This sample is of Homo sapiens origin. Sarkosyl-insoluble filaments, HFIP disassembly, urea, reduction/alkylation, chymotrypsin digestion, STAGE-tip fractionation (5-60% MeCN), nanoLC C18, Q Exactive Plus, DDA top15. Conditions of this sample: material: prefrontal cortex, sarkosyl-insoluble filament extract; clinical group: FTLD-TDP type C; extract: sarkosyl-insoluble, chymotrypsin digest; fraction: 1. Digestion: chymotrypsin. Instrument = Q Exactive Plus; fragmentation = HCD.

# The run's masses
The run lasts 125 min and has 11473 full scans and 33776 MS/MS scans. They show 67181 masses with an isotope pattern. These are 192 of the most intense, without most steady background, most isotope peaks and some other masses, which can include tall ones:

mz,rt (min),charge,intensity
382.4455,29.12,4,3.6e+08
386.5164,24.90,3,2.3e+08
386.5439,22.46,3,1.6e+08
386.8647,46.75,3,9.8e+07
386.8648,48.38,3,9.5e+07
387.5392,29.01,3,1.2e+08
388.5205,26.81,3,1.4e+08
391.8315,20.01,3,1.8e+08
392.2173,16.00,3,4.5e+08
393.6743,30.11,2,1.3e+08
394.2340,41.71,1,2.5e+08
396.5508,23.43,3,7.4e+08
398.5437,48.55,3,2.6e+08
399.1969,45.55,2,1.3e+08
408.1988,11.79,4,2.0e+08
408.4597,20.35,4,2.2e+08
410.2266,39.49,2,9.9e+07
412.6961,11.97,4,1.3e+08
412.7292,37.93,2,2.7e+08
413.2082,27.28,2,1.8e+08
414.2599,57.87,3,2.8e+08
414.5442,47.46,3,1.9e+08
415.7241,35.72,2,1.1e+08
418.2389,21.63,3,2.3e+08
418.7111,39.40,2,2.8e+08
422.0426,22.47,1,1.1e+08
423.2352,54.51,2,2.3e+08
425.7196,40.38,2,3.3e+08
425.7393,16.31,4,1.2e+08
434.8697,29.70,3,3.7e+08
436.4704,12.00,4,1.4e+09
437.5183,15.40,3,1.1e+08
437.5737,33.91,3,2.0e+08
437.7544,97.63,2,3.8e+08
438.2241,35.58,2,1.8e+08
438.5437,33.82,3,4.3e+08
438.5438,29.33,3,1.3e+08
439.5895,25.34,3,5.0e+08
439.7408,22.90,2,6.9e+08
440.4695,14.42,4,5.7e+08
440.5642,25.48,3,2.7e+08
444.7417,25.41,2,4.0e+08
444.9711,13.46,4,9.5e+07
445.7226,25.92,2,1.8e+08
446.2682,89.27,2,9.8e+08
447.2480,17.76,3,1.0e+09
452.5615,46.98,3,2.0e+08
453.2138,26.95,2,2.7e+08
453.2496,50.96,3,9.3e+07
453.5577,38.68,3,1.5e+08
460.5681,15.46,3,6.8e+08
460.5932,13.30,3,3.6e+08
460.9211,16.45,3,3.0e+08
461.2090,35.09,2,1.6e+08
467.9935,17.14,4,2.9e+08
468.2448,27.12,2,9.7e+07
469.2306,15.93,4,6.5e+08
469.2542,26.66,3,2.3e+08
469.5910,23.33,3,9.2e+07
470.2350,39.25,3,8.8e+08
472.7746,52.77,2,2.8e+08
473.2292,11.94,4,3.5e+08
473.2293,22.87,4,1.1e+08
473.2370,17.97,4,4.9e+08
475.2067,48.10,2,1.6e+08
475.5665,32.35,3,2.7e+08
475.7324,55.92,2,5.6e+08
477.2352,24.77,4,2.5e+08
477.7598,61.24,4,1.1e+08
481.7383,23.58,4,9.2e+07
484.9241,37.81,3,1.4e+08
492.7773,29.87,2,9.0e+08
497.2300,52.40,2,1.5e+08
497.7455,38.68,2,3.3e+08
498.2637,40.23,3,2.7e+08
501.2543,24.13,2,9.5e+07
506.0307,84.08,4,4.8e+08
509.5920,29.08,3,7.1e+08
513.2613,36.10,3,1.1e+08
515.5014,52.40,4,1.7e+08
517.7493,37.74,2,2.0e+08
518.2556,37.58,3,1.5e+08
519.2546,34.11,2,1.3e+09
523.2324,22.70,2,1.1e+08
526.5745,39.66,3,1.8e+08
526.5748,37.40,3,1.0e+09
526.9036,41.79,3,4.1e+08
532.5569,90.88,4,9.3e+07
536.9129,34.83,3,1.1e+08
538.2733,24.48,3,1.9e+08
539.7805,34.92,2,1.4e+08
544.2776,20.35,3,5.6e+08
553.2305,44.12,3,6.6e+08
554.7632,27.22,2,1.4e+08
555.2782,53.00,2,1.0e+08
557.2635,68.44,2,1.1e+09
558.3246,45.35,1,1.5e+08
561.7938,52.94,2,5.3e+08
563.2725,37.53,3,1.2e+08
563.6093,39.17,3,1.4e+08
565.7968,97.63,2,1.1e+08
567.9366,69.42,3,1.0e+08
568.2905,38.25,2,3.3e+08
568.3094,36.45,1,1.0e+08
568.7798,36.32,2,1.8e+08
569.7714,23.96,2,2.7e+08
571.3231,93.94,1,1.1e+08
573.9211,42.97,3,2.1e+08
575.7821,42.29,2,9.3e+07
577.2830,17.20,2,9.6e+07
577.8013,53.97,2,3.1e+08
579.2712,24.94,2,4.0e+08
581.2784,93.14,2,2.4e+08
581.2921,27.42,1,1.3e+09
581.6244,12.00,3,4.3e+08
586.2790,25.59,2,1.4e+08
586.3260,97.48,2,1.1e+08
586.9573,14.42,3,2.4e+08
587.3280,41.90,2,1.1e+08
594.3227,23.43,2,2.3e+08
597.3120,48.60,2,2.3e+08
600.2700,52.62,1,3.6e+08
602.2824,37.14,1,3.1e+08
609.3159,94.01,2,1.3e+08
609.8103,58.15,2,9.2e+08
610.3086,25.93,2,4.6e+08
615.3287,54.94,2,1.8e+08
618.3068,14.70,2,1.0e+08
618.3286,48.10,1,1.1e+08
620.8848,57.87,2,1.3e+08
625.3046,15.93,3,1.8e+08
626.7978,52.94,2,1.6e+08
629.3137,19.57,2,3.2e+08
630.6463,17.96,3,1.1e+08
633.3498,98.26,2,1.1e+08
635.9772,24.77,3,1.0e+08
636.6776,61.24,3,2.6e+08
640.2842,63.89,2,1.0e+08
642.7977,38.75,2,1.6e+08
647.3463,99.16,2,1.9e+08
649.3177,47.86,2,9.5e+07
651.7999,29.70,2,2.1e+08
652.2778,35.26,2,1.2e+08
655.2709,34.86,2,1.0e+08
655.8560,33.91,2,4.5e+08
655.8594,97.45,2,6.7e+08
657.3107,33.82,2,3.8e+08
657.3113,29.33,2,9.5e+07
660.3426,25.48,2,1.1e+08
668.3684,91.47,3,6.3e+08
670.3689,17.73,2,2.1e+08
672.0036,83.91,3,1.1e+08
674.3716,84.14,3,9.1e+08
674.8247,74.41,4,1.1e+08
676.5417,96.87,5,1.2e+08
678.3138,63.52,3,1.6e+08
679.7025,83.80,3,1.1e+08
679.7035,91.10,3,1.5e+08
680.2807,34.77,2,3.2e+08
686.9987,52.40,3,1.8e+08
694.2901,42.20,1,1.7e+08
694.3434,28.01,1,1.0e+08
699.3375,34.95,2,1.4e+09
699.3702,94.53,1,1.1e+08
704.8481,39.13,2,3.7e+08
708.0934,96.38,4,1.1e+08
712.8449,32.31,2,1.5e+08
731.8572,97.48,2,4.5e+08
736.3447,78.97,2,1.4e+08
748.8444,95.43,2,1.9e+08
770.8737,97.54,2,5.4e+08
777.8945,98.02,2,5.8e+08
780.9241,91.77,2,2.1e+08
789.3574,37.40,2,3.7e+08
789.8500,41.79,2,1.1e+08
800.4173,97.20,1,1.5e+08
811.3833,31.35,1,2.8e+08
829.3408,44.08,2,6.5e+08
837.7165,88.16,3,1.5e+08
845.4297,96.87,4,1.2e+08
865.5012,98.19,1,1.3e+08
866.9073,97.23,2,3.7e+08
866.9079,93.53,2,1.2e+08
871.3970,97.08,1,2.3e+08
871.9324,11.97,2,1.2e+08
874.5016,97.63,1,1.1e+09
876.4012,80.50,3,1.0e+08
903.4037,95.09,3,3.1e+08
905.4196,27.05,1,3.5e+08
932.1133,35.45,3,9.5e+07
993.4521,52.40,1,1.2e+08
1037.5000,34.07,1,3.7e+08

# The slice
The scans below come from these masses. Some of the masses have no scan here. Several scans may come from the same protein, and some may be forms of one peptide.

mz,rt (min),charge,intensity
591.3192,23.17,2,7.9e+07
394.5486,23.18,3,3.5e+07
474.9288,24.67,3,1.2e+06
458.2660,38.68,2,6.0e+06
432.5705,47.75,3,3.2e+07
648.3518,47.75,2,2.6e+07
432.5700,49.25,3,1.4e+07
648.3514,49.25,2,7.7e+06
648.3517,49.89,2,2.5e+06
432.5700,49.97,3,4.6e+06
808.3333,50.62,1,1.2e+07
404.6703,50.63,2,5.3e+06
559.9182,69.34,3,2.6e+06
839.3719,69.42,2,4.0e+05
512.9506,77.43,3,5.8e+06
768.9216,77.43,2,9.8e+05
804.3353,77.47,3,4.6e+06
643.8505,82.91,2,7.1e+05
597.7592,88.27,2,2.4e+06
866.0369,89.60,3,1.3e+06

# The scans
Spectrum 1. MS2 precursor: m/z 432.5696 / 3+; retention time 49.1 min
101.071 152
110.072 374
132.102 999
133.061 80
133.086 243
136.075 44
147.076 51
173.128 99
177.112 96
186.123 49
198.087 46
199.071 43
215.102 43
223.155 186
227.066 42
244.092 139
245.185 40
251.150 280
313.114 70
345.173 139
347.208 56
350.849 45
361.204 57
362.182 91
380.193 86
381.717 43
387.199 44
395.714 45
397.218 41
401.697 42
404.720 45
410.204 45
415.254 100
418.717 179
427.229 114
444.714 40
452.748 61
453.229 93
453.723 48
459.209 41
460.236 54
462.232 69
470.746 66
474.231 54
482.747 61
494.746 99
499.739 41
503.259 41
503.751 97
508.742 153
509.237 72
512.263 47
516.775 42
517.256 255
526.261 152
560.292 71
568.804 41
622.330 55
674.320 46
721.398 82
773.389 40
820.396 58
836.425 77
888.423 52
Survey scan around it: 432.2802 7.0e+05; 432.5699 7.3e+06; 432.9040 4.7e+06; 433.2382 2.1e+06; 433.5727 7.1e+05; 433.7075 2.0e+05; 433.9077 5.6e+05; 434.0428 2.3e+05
Ranking:
  HLEKNVN(+0.98)QSLL	99%
Protein: Ferritin heavy chain (FTH1, P02794) (or a close relative)
Peak annotations: 101.071 [imm(Q)] | 110.072 [imm(H)] | 132.102 [y1] | 215.102 [internal VN(+0.98)] | 223.155 [a2] | 244.092 [internal N(+0.98)Q] | 245.185 [y2] | 251.150 [b2] | 361.204 [b6 2+] | 362.182 [b3-H2O] | 380.193 [b3] | 410.204 [b7-NH3 2+] | 418.717 [b7 2+] | 474.231 [b8-NH3 2+] | 482.747 [b8 2+] | 517.256 [b9-H2O 2+] | 526.261 [b9 2+] | 622.330 [b5] | 721.398 [b6] | 836.425 [b7]

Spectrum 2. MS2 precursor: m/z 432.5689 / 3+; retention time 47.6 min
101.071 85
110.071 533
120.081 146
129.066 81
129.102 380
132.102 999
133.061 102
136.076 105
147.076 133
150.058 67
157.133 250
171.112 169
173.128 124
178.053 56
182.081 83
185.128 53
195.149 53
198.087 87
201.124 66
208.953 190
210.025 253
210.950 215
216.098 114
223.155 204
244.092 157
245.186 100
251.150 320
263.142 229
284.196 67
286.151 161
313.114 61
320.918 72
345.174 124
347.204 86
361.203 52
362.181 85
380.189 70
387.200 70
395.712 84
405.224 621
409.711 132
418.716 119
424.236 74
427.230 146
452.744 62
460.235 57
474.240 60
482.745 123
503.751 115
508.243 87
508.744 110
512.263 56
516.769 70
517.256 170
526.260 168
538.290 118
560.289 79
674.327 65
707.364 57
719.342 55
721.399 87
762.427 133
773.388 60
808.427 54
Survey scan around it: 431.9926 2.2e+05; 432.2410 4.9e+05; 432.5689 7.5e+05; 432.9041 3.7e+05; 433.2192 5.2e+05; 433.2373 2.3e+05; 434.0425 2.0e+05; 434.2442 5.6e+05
The same precursor as scan 1, but 2 min earlier. The peaks in common include that scan's b3, b6, b6 2+, b7 2+, b8 2+, b9 2+, y1 and y2.
Ranking:
  HLEKNVN(+0.98)QSLL	95%
Protein: Ferritin heavy chain (FTH1, P02794) (or a close relative)
Peak annotations: 101.071 [imm(Q)] | 110.071 [imm(H)] | 132.102 [y1] | 223.155 [a2] | 245.186 [y2] | 251.150 [b2] | 361.203 [b6 2+] | 362.181 [b3-H2O] | 380.189 [b3] | 409.711 [b7-H2O 2+] | 418.716 [b7 2+] | 482.745 [b8 2+] | 517.256 [b9-H2O 2+] | 526.260 [b9 2+] | 721.399 [b6]

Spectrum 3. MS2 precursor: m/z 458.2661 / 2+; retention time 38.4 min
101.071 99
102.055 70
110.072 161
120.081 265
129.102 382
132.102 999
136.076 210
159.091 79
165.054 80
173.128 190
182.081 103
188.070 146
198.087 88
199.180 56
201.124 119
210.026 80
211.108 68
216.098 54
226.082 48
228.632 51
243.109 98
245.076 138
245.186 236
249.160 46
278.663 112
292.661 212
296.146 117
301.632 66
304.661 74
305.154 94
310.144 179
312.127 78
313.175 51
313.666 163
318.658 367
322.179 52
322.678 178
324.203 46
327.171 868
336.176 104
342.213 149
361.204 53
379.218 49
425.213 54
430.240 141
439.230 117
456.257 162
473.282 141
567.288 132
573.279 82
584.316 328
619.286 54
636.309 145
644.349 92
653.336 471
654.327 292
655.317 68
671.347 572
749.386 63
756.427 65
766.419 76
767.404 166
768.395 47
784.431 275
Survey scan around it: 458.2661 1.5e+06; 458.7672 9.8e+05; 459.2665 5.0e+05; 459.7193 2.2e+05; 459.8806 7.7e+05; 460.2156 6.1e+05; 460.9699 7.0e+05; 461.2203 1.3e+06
Compared with scan 2, this peptide measures about 380.17 Da lighter. The peaks in common include that scan's y1 and y2. Moved by the same mass, divided by the ion's charge: that scan's b7 2+ to 228.632 (b4 2+ here), b8 2+ to 292.661 (b5 2+ here), b9 2+ to 336.176 (b6 2+ here).
Ranking:
  KNVNQSLL	99%
Protein: Ferritin heavy chain (FTH1, P02794) (or a close relative)
Peak annotations: 101.071 [imm(Q)] | 132.102 [y1] | 173.128 [internal SL-CO] | 198.087 [internal QS-H2O] | 201.124 [internal SL] | 216.098 [internal QS] | 228.632 [b4 2+] | 243.109 [internal NQ] | 245.186 [y2] | 292.661 [b5 2+] | 324.203 [b3-H2O] | 327.171 [b6-H2O 2+] | 336.176 [b6 2+] | 342.213 [b3] | 439.230 [b4-NH3] | 456.257 [b4] | 567.288 [b5-NH3] | 584.316 [b5] | 653.336 [b6-H2O] | 654.327 [b6-NH3] | 671.347 [b6] | 766.419 [b7-H2O] | 767.404 [b7-NH3] | 784.431 [b7]

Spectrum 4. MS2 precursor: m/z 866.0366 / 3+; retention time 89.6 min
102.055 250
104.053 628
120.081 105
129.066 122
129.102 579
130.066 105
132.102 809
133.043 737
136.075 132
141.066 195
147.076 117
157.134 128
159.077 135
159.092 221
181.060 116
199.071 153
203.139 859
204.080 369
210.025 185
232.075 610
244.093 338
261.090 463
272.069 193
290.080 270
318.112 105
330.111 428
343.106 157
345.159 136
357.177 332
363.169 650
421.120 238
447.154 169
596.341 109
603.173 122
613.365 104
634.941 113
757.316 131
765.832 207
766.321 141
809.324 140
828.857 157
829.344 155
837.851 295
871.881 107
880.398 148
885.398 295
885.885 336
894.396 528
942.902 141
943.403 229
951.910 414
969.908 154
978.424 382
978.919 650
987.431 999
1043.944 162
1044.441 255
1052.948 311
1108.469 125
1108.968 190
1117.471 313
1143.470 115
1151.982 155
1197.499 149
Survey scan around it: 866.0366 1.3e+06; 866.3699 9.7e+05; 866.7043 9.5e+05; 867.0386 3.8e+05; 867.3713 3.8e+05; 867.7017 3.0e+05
Ranking:
  QDIKKPDC(+57.02)DDWESGLN(+0.98)AMEC(+57.02)AL	99%
Protein: Ferritin heavy chain (FTH1, P02794)
Peak annotations: 102.055 [imm(E)] | 104.053 [imm(M)] | 132.102 [y1] | 133.043 [imm(C(cam))] | 159.092 [imm(W)] | 203.139 [y2] | 204.080 [internal C(+57.02)A-CO] | 232.075 [internal C(+57.02)A] | 244.093 [b2] | 261.090 [internal ME] | 272.069 [internal EC(+57.02)-H2O] | 290.080 [internal EC(+57.02)] | 318.112 [internal N(+0.98)AM] | 345.159 [y3-H2O] | 357.177 [b3] | 363.169 [y3] | 421.120 [internal MEC(+57.02)] | 447.154 [internal N(+0.98)AME] | 596.341 [b5-NH3] | 603.173 [internal PDC(+57.02)DD] | 613.365 [b5] | 757.316 [b12-NH3 2+] | 765.832 [b12 2+] | 809.324 [y7] | 828.857 [b14-H2O 2+] | 829.344 [b14-NH3 2+] | 837.851 [b14 2+] | 885.398 [b15-H2O 2+] | 885.885 [b15-NH3 2+] | 894.396 [b15 2+] | 942.902 [b16-H2O 2+] | 943.403 [b16-NH3 2+] | 951.910 [b16 2+] | 978.424 [b17-H2O 2+] | 978.919 [b17-NH3 2+] | 987.431 [b17 2+] | 1043.944 [b18-H2O 2+] | 1044.441 [b18-NH3 2+] | 1052.948 [b18 2+] | 1108.469 [b19-H2O 2+] | 1108.968 [b19-NH3 2+] | 1117.471 [b19 2+] | 1197.499 [b20 2+]

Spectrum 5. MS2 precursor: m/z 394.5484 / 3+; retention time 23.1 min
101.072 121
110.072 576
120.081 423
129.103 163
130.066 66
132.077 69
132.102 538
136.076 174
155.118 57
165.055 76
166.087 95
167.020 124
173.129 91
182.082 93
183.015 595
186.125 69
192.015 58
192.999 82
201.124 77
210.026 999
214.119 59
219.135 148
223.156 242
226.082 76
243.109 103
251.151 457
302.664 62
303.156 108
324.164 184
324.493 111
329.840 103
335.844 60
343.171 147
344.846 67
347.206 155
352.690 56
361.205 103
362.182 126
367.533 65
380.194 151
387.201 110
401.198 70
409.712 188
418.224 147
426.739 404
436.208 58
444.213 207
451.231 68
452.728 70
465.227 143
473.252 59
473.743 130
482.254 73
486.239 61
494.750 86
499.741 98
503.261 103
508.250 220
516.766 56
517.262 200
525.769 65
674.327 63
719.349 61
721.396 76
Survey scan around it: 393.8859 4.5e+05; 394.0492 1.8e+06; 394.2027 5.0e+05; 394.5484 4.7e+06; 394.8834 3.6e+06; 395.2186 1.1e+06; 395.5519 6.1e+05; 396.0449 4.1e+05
Against scan 2, this peptide measures about 114.06 Da lighter. The peaks in common include scan 2's b2, b3, b6, b6 2+ and y1.
Ranking:
  HLEKNVNQSL	99%
Protein: Ferritin heavy chain (FTH1, P02794) (or a close relative)
Peak annotations: 101.072 [imm(Q)] | 110.072 [imm(H)] | 132.102 [y1] | 201.124 [y2-H2O] | 219.135 [y2] | 223.156 [a2] | 251.151 [b2] | 302.664 [b5-H2O 2+] | 303.156 [b5-NH3 2+] | 352.690 [b6-NH3 2+] | 361.205 [b6 2+] | 362.182 [b3-H2O] | 380.194 [b3] | 409.712 [b7-NH3 2+] | 418.224 [b7 2+] | 444.213 [y4-NH3] | 473.252 [b8-H2O 2+] | 473.743 [b8-NH3 2+] | 482.254 [b8 2+] | 516.766 [b9-H2O 2+] | 517.262 [b9-NH3 2+] | 525.769 [b9 2+] | 721.396 [b6]

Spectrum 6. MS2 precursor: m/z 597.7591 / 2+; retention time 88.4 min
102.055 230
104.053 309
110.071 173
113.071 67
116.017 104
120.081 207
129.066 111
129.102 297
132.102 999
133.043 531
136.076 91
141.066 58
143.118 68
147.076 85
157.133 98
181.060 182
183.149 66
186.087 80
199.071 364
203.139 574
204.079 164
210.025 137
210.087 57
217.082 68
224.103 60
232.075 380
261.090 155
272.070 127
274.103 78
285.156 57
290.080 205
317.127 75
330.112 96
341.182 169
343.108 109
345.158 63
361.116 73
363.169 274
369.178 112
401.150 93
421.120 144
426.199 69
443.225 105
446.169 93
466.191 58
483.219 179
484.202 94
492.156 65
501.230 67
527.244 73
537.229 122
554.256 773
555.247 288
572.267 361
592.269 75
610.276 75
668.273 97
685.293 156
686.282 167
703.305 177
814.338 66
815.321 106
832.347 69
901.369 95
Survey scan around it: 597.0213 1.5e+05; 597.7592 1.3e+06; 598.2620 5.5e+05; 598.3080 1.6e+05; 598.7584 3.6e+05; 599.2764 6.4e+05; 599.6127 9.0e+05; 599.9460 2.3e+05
Relative to scan 4, this peptide measures about 1401.58 Da lighter. Recurring here: scan 4's y1, y2 and y3.
Ranking:
  ESGLNAMEC(+57.02)AL	99%
Protein: Ferritin heavy chain (FTH1, P02794)
Peak annotations: 102.055 [a1] | 104.053 [imm(M)] | 132.102 [y1] | 133.043 [imm(C(cam))] | 186.087 [internal NA] | 199.071 [b2-H2O] | 203.139 [y2] | 204.079 [internal C(+57.02)A-CO] | 217.082 [b2] | 232.075 [internal C(+57.02)A] | 261.090 [internal ME] | 272.070 [internal EC(+57.02)-H2O] | 274.103 [b3] | 285.156 [internal GLN] | 290.080 [internal EC(+57.02)] | 317.127 [internal NAM] | 343.108 [internal EC(+57.02)A-H2O] | 345.158 [y3-H2O] | 361.116 [internal EC(+57.02)A] | 363.169 [y3] | 369.178 [b4-H2O] | 421.120 [internal MEC(+57.02)] | 446.169 [internal NAME] | 483.219 [b5-H2O] | 484.202 [b5-NH3] | 492.156 [internal AMEC(+57.02)] | 501.230 [b5] | 554.256 [b6-H2O] | 572.267 [b6] | 685.293 [b7-H2O] | 686.282 [b7-NH3] | 703.305 [b7] | 814.338 [b8-H2O] | 815.321 [b8-NH3] | 832.347 [b8]

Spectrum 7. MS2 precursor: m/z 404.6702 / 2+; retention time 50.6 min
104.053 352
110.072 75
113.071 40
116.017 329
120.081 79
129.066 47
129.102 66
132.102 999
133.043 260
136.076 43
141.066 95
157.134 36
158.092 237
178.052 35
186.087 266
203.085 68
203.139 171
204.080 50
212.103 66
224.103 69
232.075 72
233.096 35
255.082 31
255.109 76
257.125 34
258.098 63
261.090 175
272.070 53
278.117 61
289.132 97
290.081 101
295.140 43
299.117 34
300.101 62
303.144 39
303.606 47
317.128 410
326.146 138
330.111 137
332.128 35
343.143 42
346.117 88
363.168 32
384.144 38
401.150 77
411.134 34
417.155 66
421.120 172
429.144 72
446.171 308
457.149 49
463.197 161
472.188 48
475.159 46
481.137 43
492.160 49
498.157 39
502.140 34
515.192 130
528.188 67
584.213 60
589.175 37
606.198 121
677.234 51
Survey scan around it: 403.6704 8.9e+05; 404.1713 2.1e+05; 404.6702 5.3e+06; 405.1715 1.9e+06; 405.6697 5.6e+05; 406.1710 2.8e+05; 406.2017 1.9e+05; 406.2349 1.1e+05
Against scan 6, this peptide measures about 386.18 Da lighter. The peaks in common include scan 6's y1, y2 and y3. Moved by the same mass: scan 6's b6 to 186.087 (b2 here), b7 to 317.128 (b3 here), b8 to 446.171 (b4 here).
Ranking:
  NAMEC(+57.02)AL	99%
Protein: Ferritin heavy chain (FTH1, P02794)
Peak annotations: 104.053 [imm(M)] | 132.102 [y1] | 133.043 [imm(C(cam))] | 158.092 [a2] | 186.087 [b2] | 203.085 [internal AM] | 203.139 [y2] | 204.080 [internal C(+57.02)A-CO] | 232.075 [internal C(+57.02)A] | 233.096 [internal ME-CO] | 261.090 [internal ME] | 272.070 [internal EC(+57.02)-H2O] | 289.132 [a3] | 290.081 [internal EC(+57.02)] | 299.117 [b3-H2O] | 300.101 [b3-NH3] | 317.128 [b3] | 332.128 [internal AME] | 363.168 [y3] | 421.120 [internal MEC(+57.02)] | 429.144 [b4-NH3] | 446.171 [b4] | 492.160 [internal AMEC(+57.02)] | 589.175 [b5-NH3] | 606.198 [b5] | 677.234 [b6]

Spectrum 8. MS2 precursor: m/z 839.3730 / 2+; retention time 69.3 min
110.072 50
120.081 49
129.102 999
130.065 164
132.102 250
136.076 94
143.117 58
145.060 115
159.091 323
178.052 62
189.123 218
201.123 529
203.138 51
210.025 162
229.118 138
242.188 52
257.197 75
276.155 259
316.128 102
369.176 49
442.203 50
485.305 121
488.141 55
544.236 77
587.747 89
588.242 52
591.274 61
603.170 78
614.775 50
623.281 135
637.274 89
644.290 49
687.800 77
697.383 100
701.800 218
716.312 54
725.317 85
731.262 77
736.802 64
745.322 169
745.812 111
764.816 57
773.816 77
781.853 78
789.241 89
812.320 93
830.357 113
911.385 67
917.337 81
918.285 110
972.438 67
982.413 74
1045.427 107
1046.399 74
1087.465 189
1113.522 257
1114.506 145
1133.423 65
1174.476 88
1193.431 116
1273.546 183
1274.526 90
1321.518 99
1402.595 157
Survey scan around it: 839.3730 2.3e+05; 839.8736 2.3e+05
Ranking:
  DIKKPDC(+57.02)DDWESGL	99%
Protein: Ferritin heavy chain (FTH1, P02794)
Peak annotations: 132.102 [y1] | 145.060 [internal SG] | 159.091 [imm(W)] | 189.123 [y2] | 201.123 [a2] | 229.118 [b2] | 257.197 [internal KK] | 276.155 [y3] | 316.128 [internal WE] | 485.305 [b4] | 488.141 [internal PDC(+57.02)D] | 544.236 [b9 2+] | 591.274 [y5] | 603.170 [internal PDC(+57.02)DD] | 637.274 [b10 2+] | 697.383 [b6] | 701.800 [b11 2+] | 716.312 [y12-H2O 2+] | 725.317 [y12 2+] | 736.802 [b12-NH3 2+] | 745.322 [b12 2+] | 764.816 [b13-H2O 2+] | 773.816 [b13 2+] | 781.853 [y13 2+] | 789.241 [internal PDC(+57.02)DDW] | 830.357 [parent-H2O 2+] | 972.438 [b8] | 1087.465 [b9] | 1193.431 [y10] | 1273.546 [b10] | 1321.518 [y11] | 1402.595 [b11]

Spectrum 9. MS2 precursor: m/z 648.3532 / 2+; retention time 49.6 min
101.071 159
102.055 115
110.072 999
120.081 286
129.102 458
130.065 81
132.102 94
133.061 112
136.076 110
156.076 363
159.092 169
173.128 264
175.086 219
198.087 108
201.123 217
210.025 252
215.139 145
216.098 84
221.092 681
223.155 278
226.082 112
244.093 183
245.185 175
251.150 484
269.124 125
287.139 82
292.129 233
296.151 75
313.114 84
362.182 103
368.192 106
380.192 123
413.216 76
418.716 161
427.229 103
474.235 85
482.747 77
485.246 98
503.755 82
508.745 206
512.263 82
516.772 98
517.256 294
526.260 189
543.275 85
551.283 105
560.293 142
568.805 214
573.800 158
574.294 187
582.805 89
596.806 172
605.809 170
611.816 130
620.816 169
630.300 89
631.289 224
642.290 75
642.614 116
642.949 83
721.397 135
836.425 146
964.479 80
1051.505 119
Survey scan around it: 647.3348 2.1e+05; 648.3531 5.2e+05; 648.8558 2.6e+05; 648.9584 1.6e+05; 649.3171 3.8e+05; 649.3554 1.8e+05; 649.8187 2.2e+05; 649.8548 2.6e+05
Same neutral mass as scan 1, in a different charge state. Recurring here: scan 1's b3, b6, b7, b7 2+, b8 2+, b9 2+, y1 and y2.
Ranking:
  HLEKNVN(+0.98)QSLL	95%
Protein: Ferritin heavy chain (FTH1, P02794) (or a close relative)
Peak annotations: 101.071 [imm(Q)] | 102.055 [imm(E)] | 110.072 [imm(H)] | 132.102 [y1] | 223.155 [a2] | 245.185 [y2] | 251.150 [b2] | 362.182 [b3-H2O] | 380.192 [b3] | 418.716 [b7 2+] | 474.235 [b8-NH3 2+] | 482.747 [b8 2+] | 517.256 [b9-H2O 2+] | 526.260 [b9 2+] | 573.800 [b10-H2O 2+] | 574.294 [b10-NH3 2+] | 582.805 [b10 2+] | 721.397 [b6] | 836.425 [b7] | 964.479 [b8]

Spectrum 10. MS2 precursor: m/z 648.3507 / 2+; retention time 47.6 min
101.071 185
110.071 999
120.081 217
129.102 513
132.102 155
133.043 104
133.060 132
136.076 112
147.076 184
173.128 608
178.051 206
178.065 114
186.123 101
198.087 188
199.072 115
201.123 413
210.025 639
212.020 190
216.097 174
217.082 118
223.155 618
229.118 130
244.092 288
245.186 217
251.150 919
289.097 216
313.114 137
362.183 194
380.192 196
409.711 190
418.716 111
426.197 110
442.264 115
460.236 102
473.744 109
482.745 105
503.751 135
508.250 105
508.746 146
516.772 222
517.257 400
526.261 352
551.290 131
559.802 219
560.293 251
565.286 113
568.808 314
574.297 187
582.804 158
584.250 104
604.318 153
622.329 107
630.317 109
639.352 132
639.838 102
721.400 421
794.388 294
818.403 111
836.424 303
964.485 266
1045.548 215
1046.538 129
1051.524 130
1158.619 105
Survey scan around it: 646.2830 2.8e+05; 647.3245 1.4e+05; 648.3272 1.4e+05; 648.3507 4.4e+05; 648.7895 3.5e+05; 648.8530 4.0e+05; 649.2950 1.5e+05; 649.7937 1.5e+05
The same neutral mass as scan 1, in a different charge state, but 2 min earlier. Shared peaks include scan 1's b5, b6, b7, b7 2+, b8 2+, b9 2+, y1 and y2.
Ranking:
  HLEKNVN(+0.98)QSLL	99%
Protein: Ferritin heavy chain (FTH1, P02794) (or a close relative)
Peak annotations: 101.071 [imm(Q)] | 110.071 [imm(H)] | 132.102 [y1] | 173.128 [internal SL-CO] | 198.087 [internal QS-H2O] | 201.123 [internal SL] | 216.097 [internal QS] | 223.155 [a2] | 244.092 [internal N(+0.98)Q] | 245.186 [y2] | 251.150 [b2] | 362.183 [b3-H2O] | 380.192 [b3] | 409.711 [b7-H2O 2+] | 418.716 [b7 2+] | 442.264 [y4-H2O] | 473.744 [b8-H2O 2+] | 482.745 [b8 2+] | 517.257 [b9-H2O 2+] | 526.261 [b9 2+] | 582.804 [b10 2+] | 604.318 [b5-H2O] | 622.329 [b5] | 639.352 [parent-H2O 2+] | 639.838 [parent-NH3 2+] | 721.400 [b6] | 836.424 [b7] | 964.485 [b8] | 1045.548 [y9] | 1051.524 [b9]

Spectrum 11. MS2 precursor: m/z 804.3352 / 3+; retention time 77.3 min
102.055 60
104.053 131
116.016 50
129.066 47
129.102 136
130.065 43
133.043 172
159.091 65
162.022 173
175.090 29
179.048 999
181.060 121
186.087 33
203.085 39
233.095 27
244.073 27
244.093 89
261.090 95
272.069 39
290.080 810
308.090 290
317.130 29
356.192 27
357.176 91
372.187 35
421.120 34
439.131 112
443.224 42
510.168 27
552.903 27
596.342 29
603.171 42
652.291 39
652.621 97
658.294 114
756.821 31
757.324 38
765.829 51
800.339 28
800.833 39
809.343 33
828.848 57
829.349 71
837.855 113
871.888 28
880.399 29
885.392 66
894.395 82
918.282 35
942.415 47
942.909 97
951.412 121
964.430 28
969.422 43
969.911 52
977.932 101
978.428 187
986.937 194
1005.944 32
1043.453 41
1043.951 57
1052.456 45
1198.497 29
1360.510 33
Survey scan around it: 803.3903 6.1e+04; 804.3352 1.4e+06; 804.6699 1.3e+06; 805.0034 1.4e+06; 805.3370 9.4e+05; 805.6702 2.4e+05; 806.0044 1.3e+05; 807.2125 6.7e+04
Compared with scan 4, this peptide measures about 185.10 Da lighter. Recurring here: scan 4's b2, b3, b12 2+, b14 2+ and b15 2+.
Ranking:
  QDIKKPDC(+57.02)DDWESGLNAMEC(+57.02)	99%
Protein: Ferritin heavy chain (FTH1, P02794)
Peak annotations: 102.055 [imm(E)] | 104.053 [imm(M)] | 133.043 [imm(C(cam))] | 159.091 [imm(W)] | 175.090 [internal AM-CO] | 179.048 [y1] | 186.087 [internal NA] | 203.085 [internal AM] | 233.095 [internal ME-CO] | 244.093 [b2] | 261.090 [internal ME] | 290.080 [y2-H2O] | 308.090 [y2] | 317.130 [internal NAM] | 356.192 [internal GLNA] | 357.176 [b3] | 372.187 [internal SGLN] | 421.120 [y3-H2O] | 439.131 [y3] | 510.168 [y4] | 596.342 [b5-NH3] | 603.171 [internal PDC(+57.02)DD] | 756.821 [b12-H2O 2+] | 757.324 [b12-H2O 2+ isotope] | 765.829 [b12 2+] | 800.339 [b13-H2O 2+] | 800.833 [b13-NH3 2+] | 809.343 [b13 2+] | 828.848 [b14-H2O 2+] | 829.349 [b14-NH3 2+] | 837.855 [b14 2+] | 885.392 [b15-H2O 2+] | 894.395 [b15 2+] | 942.415 [b16-H2O 2+] | 942.909 [b16-NH3 2+] | 951.412 [b16 2+] | 977.932 [b17-H2O 2+] | 978.428 [b17-NH3 2+] | 986.937 [b17 2+] | 1043.453 [b18-H2O 2+] | 1043.951 [b18-NH3 2+] | 1052.456 [b18 2+] | 1198.497 [b10-NH3]

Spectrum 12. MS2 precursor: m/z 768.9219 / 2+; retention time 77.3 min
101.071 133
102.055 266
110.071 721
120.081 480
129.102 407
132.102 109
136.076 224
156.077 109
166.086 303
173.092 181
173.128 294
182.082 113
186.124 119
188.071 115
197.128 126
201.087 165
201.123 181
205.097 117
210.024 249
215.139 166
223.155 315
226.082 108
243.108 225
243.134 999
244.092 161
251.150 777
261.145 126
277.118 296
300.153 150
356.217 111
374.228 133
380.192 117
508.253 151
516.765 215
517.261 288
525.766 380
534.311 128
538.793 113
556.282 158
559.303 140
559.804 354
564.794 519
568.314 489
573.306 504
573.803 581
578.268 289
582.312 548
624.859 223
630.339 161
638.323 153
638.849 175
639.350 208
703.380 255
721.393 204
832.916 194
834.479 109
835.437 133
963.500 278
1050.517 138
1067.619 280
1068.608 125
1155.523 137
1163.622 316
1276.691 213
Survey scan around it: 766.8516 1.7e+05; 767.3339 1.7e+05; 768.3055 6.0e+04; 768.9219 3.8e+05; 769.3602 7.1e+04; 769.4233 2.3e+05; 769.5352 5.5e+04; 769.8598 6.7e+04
Against scan 5, the neutral mass is about 355.21 Da heavier. The peaks in common include scan 5's b2, b3, b6, b9 2+ and y1.
Ranking:
  HLEKNVNQSLLEL	99%
Protein: Ferritin heavy chain (FTH1, P02794)
Peak annotations: 101.071 [imm(Q)] | 102.055 [imm(E)] | 110.071 [imm(H)] | 132.102 [y1] | 173.128 [internal SL-CO] | 201.123 [internal SL] | 223.155 [a2] | 243.108 [internal NQ] | 243.134 [y2-H2O] | 251.150 [b2] | 261.145 [y2] | 356.217 [y3-H2O] | 374.228 [y3] | 380.192 [b3] | 516.765 [b9-H2O 2+] | 517.261 [b9-NH3 2+] | 525.766 [b9 2+] | 573.306 [b10-H2O 2+] | 573.803 [b10-NH3 2+] | 582.312 [b10 2+] | 630.339 [b11-NH3 2+] | 638.849 [b11 2+] | 639.350 [b11 2+ isotope] | 703.380 [b12 2+] | 721.393 [b6] | 835.437 [b7] | 963.500 [b8] | 1050.517 [b9] | 1163.622 [b10] | 1276.691 [b11]

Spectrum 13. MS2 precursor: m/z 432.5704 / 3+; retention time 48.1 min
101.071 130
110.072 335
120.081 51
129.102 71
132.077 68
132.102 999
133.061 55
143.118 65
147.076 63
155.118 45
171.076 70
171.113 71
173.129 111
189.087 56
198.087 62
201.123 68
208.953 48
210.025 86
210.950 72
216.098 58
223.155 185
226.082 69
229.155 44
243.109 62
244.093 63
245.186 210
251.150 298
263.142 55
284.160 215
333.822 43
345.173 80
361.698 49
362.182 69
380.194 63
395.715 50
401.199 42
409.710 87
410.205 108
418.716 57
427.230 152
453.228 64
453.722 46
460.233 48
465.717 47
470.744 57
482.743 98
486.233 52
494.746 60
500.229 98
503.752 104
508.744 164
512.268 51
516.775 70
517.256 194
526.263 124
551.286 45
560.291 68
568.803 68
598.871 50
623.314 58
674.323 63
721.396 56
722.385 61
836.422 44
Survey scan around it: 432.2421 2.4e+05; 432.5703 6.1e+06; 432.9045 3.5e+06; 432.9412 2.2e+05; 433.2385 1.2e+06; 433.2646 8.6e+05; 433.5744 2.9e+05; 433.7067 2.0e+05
Same precursor as scan 1. A modification may sit on another residue here, which would move the fragments between the two sites. The peaks in common include that scan's b2, b3, b7, b7 2+, b8 2+, b9 2+, y1 and y2.
Ranking:
  HLEKN(+0.98)VNQSLL	95%
Protein: Ferritin heavy chain (FTH1, P02794) (or a close relative)
Peak annotations: 101.071 [imm(Q)] | 110.072 [imm(H)] | 132.102 [y1] | 173.129 [internal SL-CO] | 198.087 [internal QS-H2O] | 201.123 [internal SL] | 216.098 [internal QS] | 223.155 [a2] | 243.109 [internal NQ] | 245.186 [y2] | 251.150 [b2] | 361.698 [b6 2+] | 362.182 [b3-H2O] | 380.194 [b3] | 409.710 [b7-H2O 2+] | 410.205 [b7-NH3 2+] | 418.716 [b7 2+] | 482.743 [b8 2+] | 517.256 [b9-H2O 2+] | 526.263 [b9 2+] | 623.314 [b5] | 722.385 [b6] | 836.422 [b7]

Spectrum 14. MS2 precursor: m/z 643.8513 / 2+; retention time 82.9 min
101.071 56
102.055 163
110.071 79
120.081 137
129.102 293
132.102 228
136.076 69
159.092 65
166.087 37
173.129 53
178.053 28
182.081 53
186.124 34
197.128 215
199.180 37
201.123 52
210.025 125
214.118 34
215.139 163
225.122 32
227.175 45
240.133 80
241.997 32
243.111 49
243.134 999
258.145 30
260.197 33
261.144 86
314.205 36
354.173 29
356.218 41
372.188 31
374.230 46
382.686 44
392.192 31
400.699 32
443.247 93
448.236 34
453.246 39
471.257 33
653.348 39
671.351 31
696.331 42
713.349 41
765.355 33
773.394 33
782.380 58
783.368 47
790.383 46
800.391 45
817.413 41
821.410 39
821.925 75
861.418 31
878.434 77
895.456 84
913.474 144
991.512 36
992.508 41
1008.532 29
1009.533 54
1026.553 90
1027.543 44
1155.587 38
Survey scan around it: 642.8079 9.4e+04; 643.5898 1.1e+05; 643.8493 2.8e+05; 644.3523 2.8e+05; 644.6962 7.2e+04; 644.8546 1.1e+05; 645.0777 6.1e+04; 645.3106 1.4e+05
Relative to scan 12, the neutral mass is about 250.14 Da lighter. The peaks in common include scan 12's y1, y2 and y3. Shifted by that mass, divided by the ion's charge: that scan's b6 to 471.257 (b4 here), b9 to 800.391 (b7 here), b9 2+ to 400.699 (b7 2+ here), b10 to 913.474 (b8 here), b11 to 1026.553 (b9 here).
Ranking:
  EKNVNQSLLEL	99%
Protein: Ferritin heavy chain (FTH1, P02794) (or a close relative)
Peak annotations: 101.071 [imm(Q)] | 102.055 [a1] | 132.102 [y1] | 173.129 [internal SL-CO] | 186.124 [internal NV-CO] | 199.180 [internal LL-CO] | 201.123 [internal SL] | 214.118 [internal NV] | 227.175 [internal LL] | 240.133 [b2-H2O] | 243.111 [internal NQ] | 243.134 [y2-H2O] | 258.145 [b2] | 261.144 [y2] | 314.205 [internal SLL] | 356.218 [y3-H2O] | 372.188 [b3] | 374.230 [y3] | 400.699 [b7 2+] | 443.247 [internal SLLE] | 448.236 [b8-H2O 2+] | 453.246 [b4-H2O] | 471.257 [b4] | 696.331 [b6-NH3] | 782.380 [b7-H2O] | 783.368 [b7-NH3] | 800.391 [b7] | 895.456 [b8-H2O] | 913.474 [b8] | 1009.533 [b9-NH3] | 1026.553 [b9]

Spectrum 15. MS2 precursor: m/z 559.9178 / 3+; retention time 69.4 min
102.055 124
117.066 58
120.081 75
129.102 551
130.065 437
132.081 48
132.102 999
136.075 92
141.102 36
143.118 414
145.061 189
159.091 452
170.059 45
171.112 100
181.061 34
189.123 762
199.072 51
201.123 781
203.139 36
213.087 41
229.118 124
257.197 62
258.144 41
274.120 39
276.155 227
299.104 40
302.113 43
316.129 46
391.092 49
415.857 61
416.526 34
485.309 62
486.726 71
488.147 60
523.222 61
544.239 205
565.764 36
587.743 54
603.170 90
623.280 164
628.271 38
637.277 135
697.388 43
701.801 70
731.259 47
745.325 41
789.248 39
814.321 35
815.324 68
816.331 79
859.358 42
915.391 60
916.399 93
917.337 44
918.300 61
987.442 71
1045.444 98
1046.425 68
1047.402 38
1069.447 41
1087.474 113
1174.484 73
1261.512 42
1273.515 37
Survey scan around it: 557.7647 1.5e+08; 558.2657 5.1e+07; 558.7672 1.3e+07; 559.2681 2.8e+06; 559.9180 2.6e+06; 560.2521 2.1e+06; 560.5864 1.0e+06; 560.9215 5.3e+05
Same neutral mass as scan 8, at another charge and at about the same time. Shared peaks include that scan's b6, b9, b9 2+, b10 2+, b11 2+, y1, y2 and y3.
Ranking:
  DIKKPDC(+57.02)DDWESGL	99%
Protein: Ferritin heavy chain (FTH1, P02794)
Peak annotations: 102.055 [imm(E)] | 117.066 [internal SG-CO] | 132.102 [y1] | 145.061 [internal SG] | 159.091 [imm(W)] | 171.112 [y2-H2O] | 189.123 [y2] | 201.123 [a2] | 213.087 [internal PD] | 229.118 [b2] | 257.197 [internal KK] | 258.144 [y3-H2O] | 274.120 [internal DW-CO] | 276.155 [y3] | 302.113 [internal DW] | 316.129 [internal WE] | 391.092 [internal DC(+57.02)D] | 485.309 [b4] | 486.726 [b8 2+] | 488.147 [internal PDC(+57.02)D] | 544.239 [b9 2+] | 603.170 [internal PDC(+57.02)DD] | 628.271 [b10-H2O 2+] | 637.277 [b10 2+] | 697.388 [b6] | 701.801 [b11 2+] | 789.248 [internal PDC(+57.02)DDW] | 1087.474 [b9]

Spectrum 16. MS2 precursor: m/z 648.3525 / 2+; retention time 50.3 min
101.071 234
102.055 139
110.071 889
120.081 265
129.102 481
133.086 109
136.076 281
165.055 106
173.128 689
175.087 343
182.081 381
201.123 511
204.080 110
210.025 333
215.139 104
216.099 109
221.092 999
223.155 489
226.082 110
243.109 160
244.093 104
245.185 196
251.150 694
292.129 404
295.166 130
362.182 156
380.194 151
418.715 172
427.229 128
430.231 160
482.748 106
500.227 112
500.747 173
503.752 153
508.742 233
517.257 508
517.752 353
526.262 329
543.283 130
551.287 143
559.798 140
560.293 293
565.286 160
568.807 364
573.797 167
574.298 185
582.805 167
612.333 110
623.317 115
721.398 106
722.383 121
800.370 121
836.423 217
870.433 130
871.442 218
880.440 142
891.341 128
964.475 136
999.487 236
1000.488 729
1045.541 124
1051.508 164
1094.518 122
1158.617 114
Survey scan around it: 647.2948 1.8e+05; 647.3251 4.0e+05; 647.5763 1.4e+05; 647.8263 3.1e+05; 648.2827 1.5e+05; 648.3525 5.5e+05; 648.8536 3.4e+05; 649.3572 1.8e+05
The same neutral mass as scan 13, at another charge, but 2 min later. Shared peaks include that scan's b3, b5, b6, b7, b7 2+, b8 2+, b9 2+ and y2.
Ranking:
  HLEKN(+0.98)VNQSLL	90%
  HLEKNVN(+0.98)QSLL	5%
Protein: Ferritin heavy chain (FTH1, P02794) (or a close relative)
Peak annotations (first sequence): 101.071 [imm(Q)] | 102.055 [imm(E)] | 110.071 [imm(H)] | 223.155 [a2] | 245.185 [y2] | 251.150 [b2] | 362.182 [b3-H2O] | 380.194 [b3] | 418.715 [b7 2+] | 482.748 [b8 2+] | 517.257 [b9-H2O 2+] | 517.752 [b9-NH3 2+] | 526.262 [b9 2+] | 573.797 [b10-H2O 2+] | 574.298 [b10-NH3 2+] | 582.805 [b10 2+] | 623.317 [b5] | 722.383 [b6] | 836.423 [b7] | 964.475 [b8] | 1045.541 [y9] | 1051.508 [b9] | 1158.617 [y10]

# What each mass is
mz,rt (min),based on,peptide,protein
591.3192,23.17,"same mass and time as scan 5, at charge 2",HLEKNVNQSL,FTH1 (or a close relative)
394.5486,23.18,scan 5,HLEKNVNQSL,FTH1 (or a close relative)
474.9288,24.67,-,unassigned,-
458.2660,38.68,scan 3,KNVNQSLL,FTH1 (or a close relative)
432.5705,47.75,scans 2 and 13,HLEKN(+0.98)VNQSLL,FTH1 (or a close relative)
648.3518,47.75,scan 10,HLEKNVN(+0.98)QSLL,FTH1 (or a close relative)
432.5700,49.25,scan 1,HLEKNVN(+0.98)QSLL,FTH1 (or a close relative)
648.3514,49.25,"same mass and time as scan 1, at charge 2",HLEKNVN(+0.98)QSLL,FTH1 (or a close relative)
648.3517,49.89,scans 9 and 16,HLEKNVN(+0.98)QSLL,FTH1 (or a close relative)
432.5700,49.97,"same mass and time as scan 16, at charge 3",HLEKN(+0.98)VNQSLL (site uncertain),FTH1 (or a close relative)
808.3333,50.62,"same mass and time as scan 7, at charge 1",NAMEC(+57.02)AL,FTH1
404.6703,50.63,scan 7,NAMEC(+57.02)AL,FTH1
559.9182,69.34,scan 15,DIKKPDC(+57.02)DDWESGL,FTH1
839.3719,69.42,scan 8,DIKKPDC(+57.02)DDWESGL,FTH1
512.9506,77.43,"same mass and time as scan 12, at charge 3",HLEKNVNQSLLEL,FTH1
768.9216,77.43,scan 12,HLEKNVNQSLLEL,FTH1
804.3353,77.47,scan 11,QDIKKPDC(+57.02)DDWESGLNAMEC(+57.02),FTH1
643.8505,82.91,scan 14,EKNVNQSLLEL,FTH1 (or a close relative)
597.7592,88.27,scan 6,ESGLNAMEC(+57.02)AL,FTH1
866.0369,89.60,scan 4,QDIKKPDC(+57.02)DDWESGLN(+0.98)AMEC(+57.02)AL,FTH1

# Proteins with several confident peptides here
- Scans 1, 2, 3, 4, 5, 6, 7, 8, 9, 10, 11, 12, 13, 14, 15 and 16: 10 peptides of Ferritin heavy chain (FTH1, P02794). These scans cover residues 84-118 of its 183 residues. 4 of the peptides could also come from a close relative.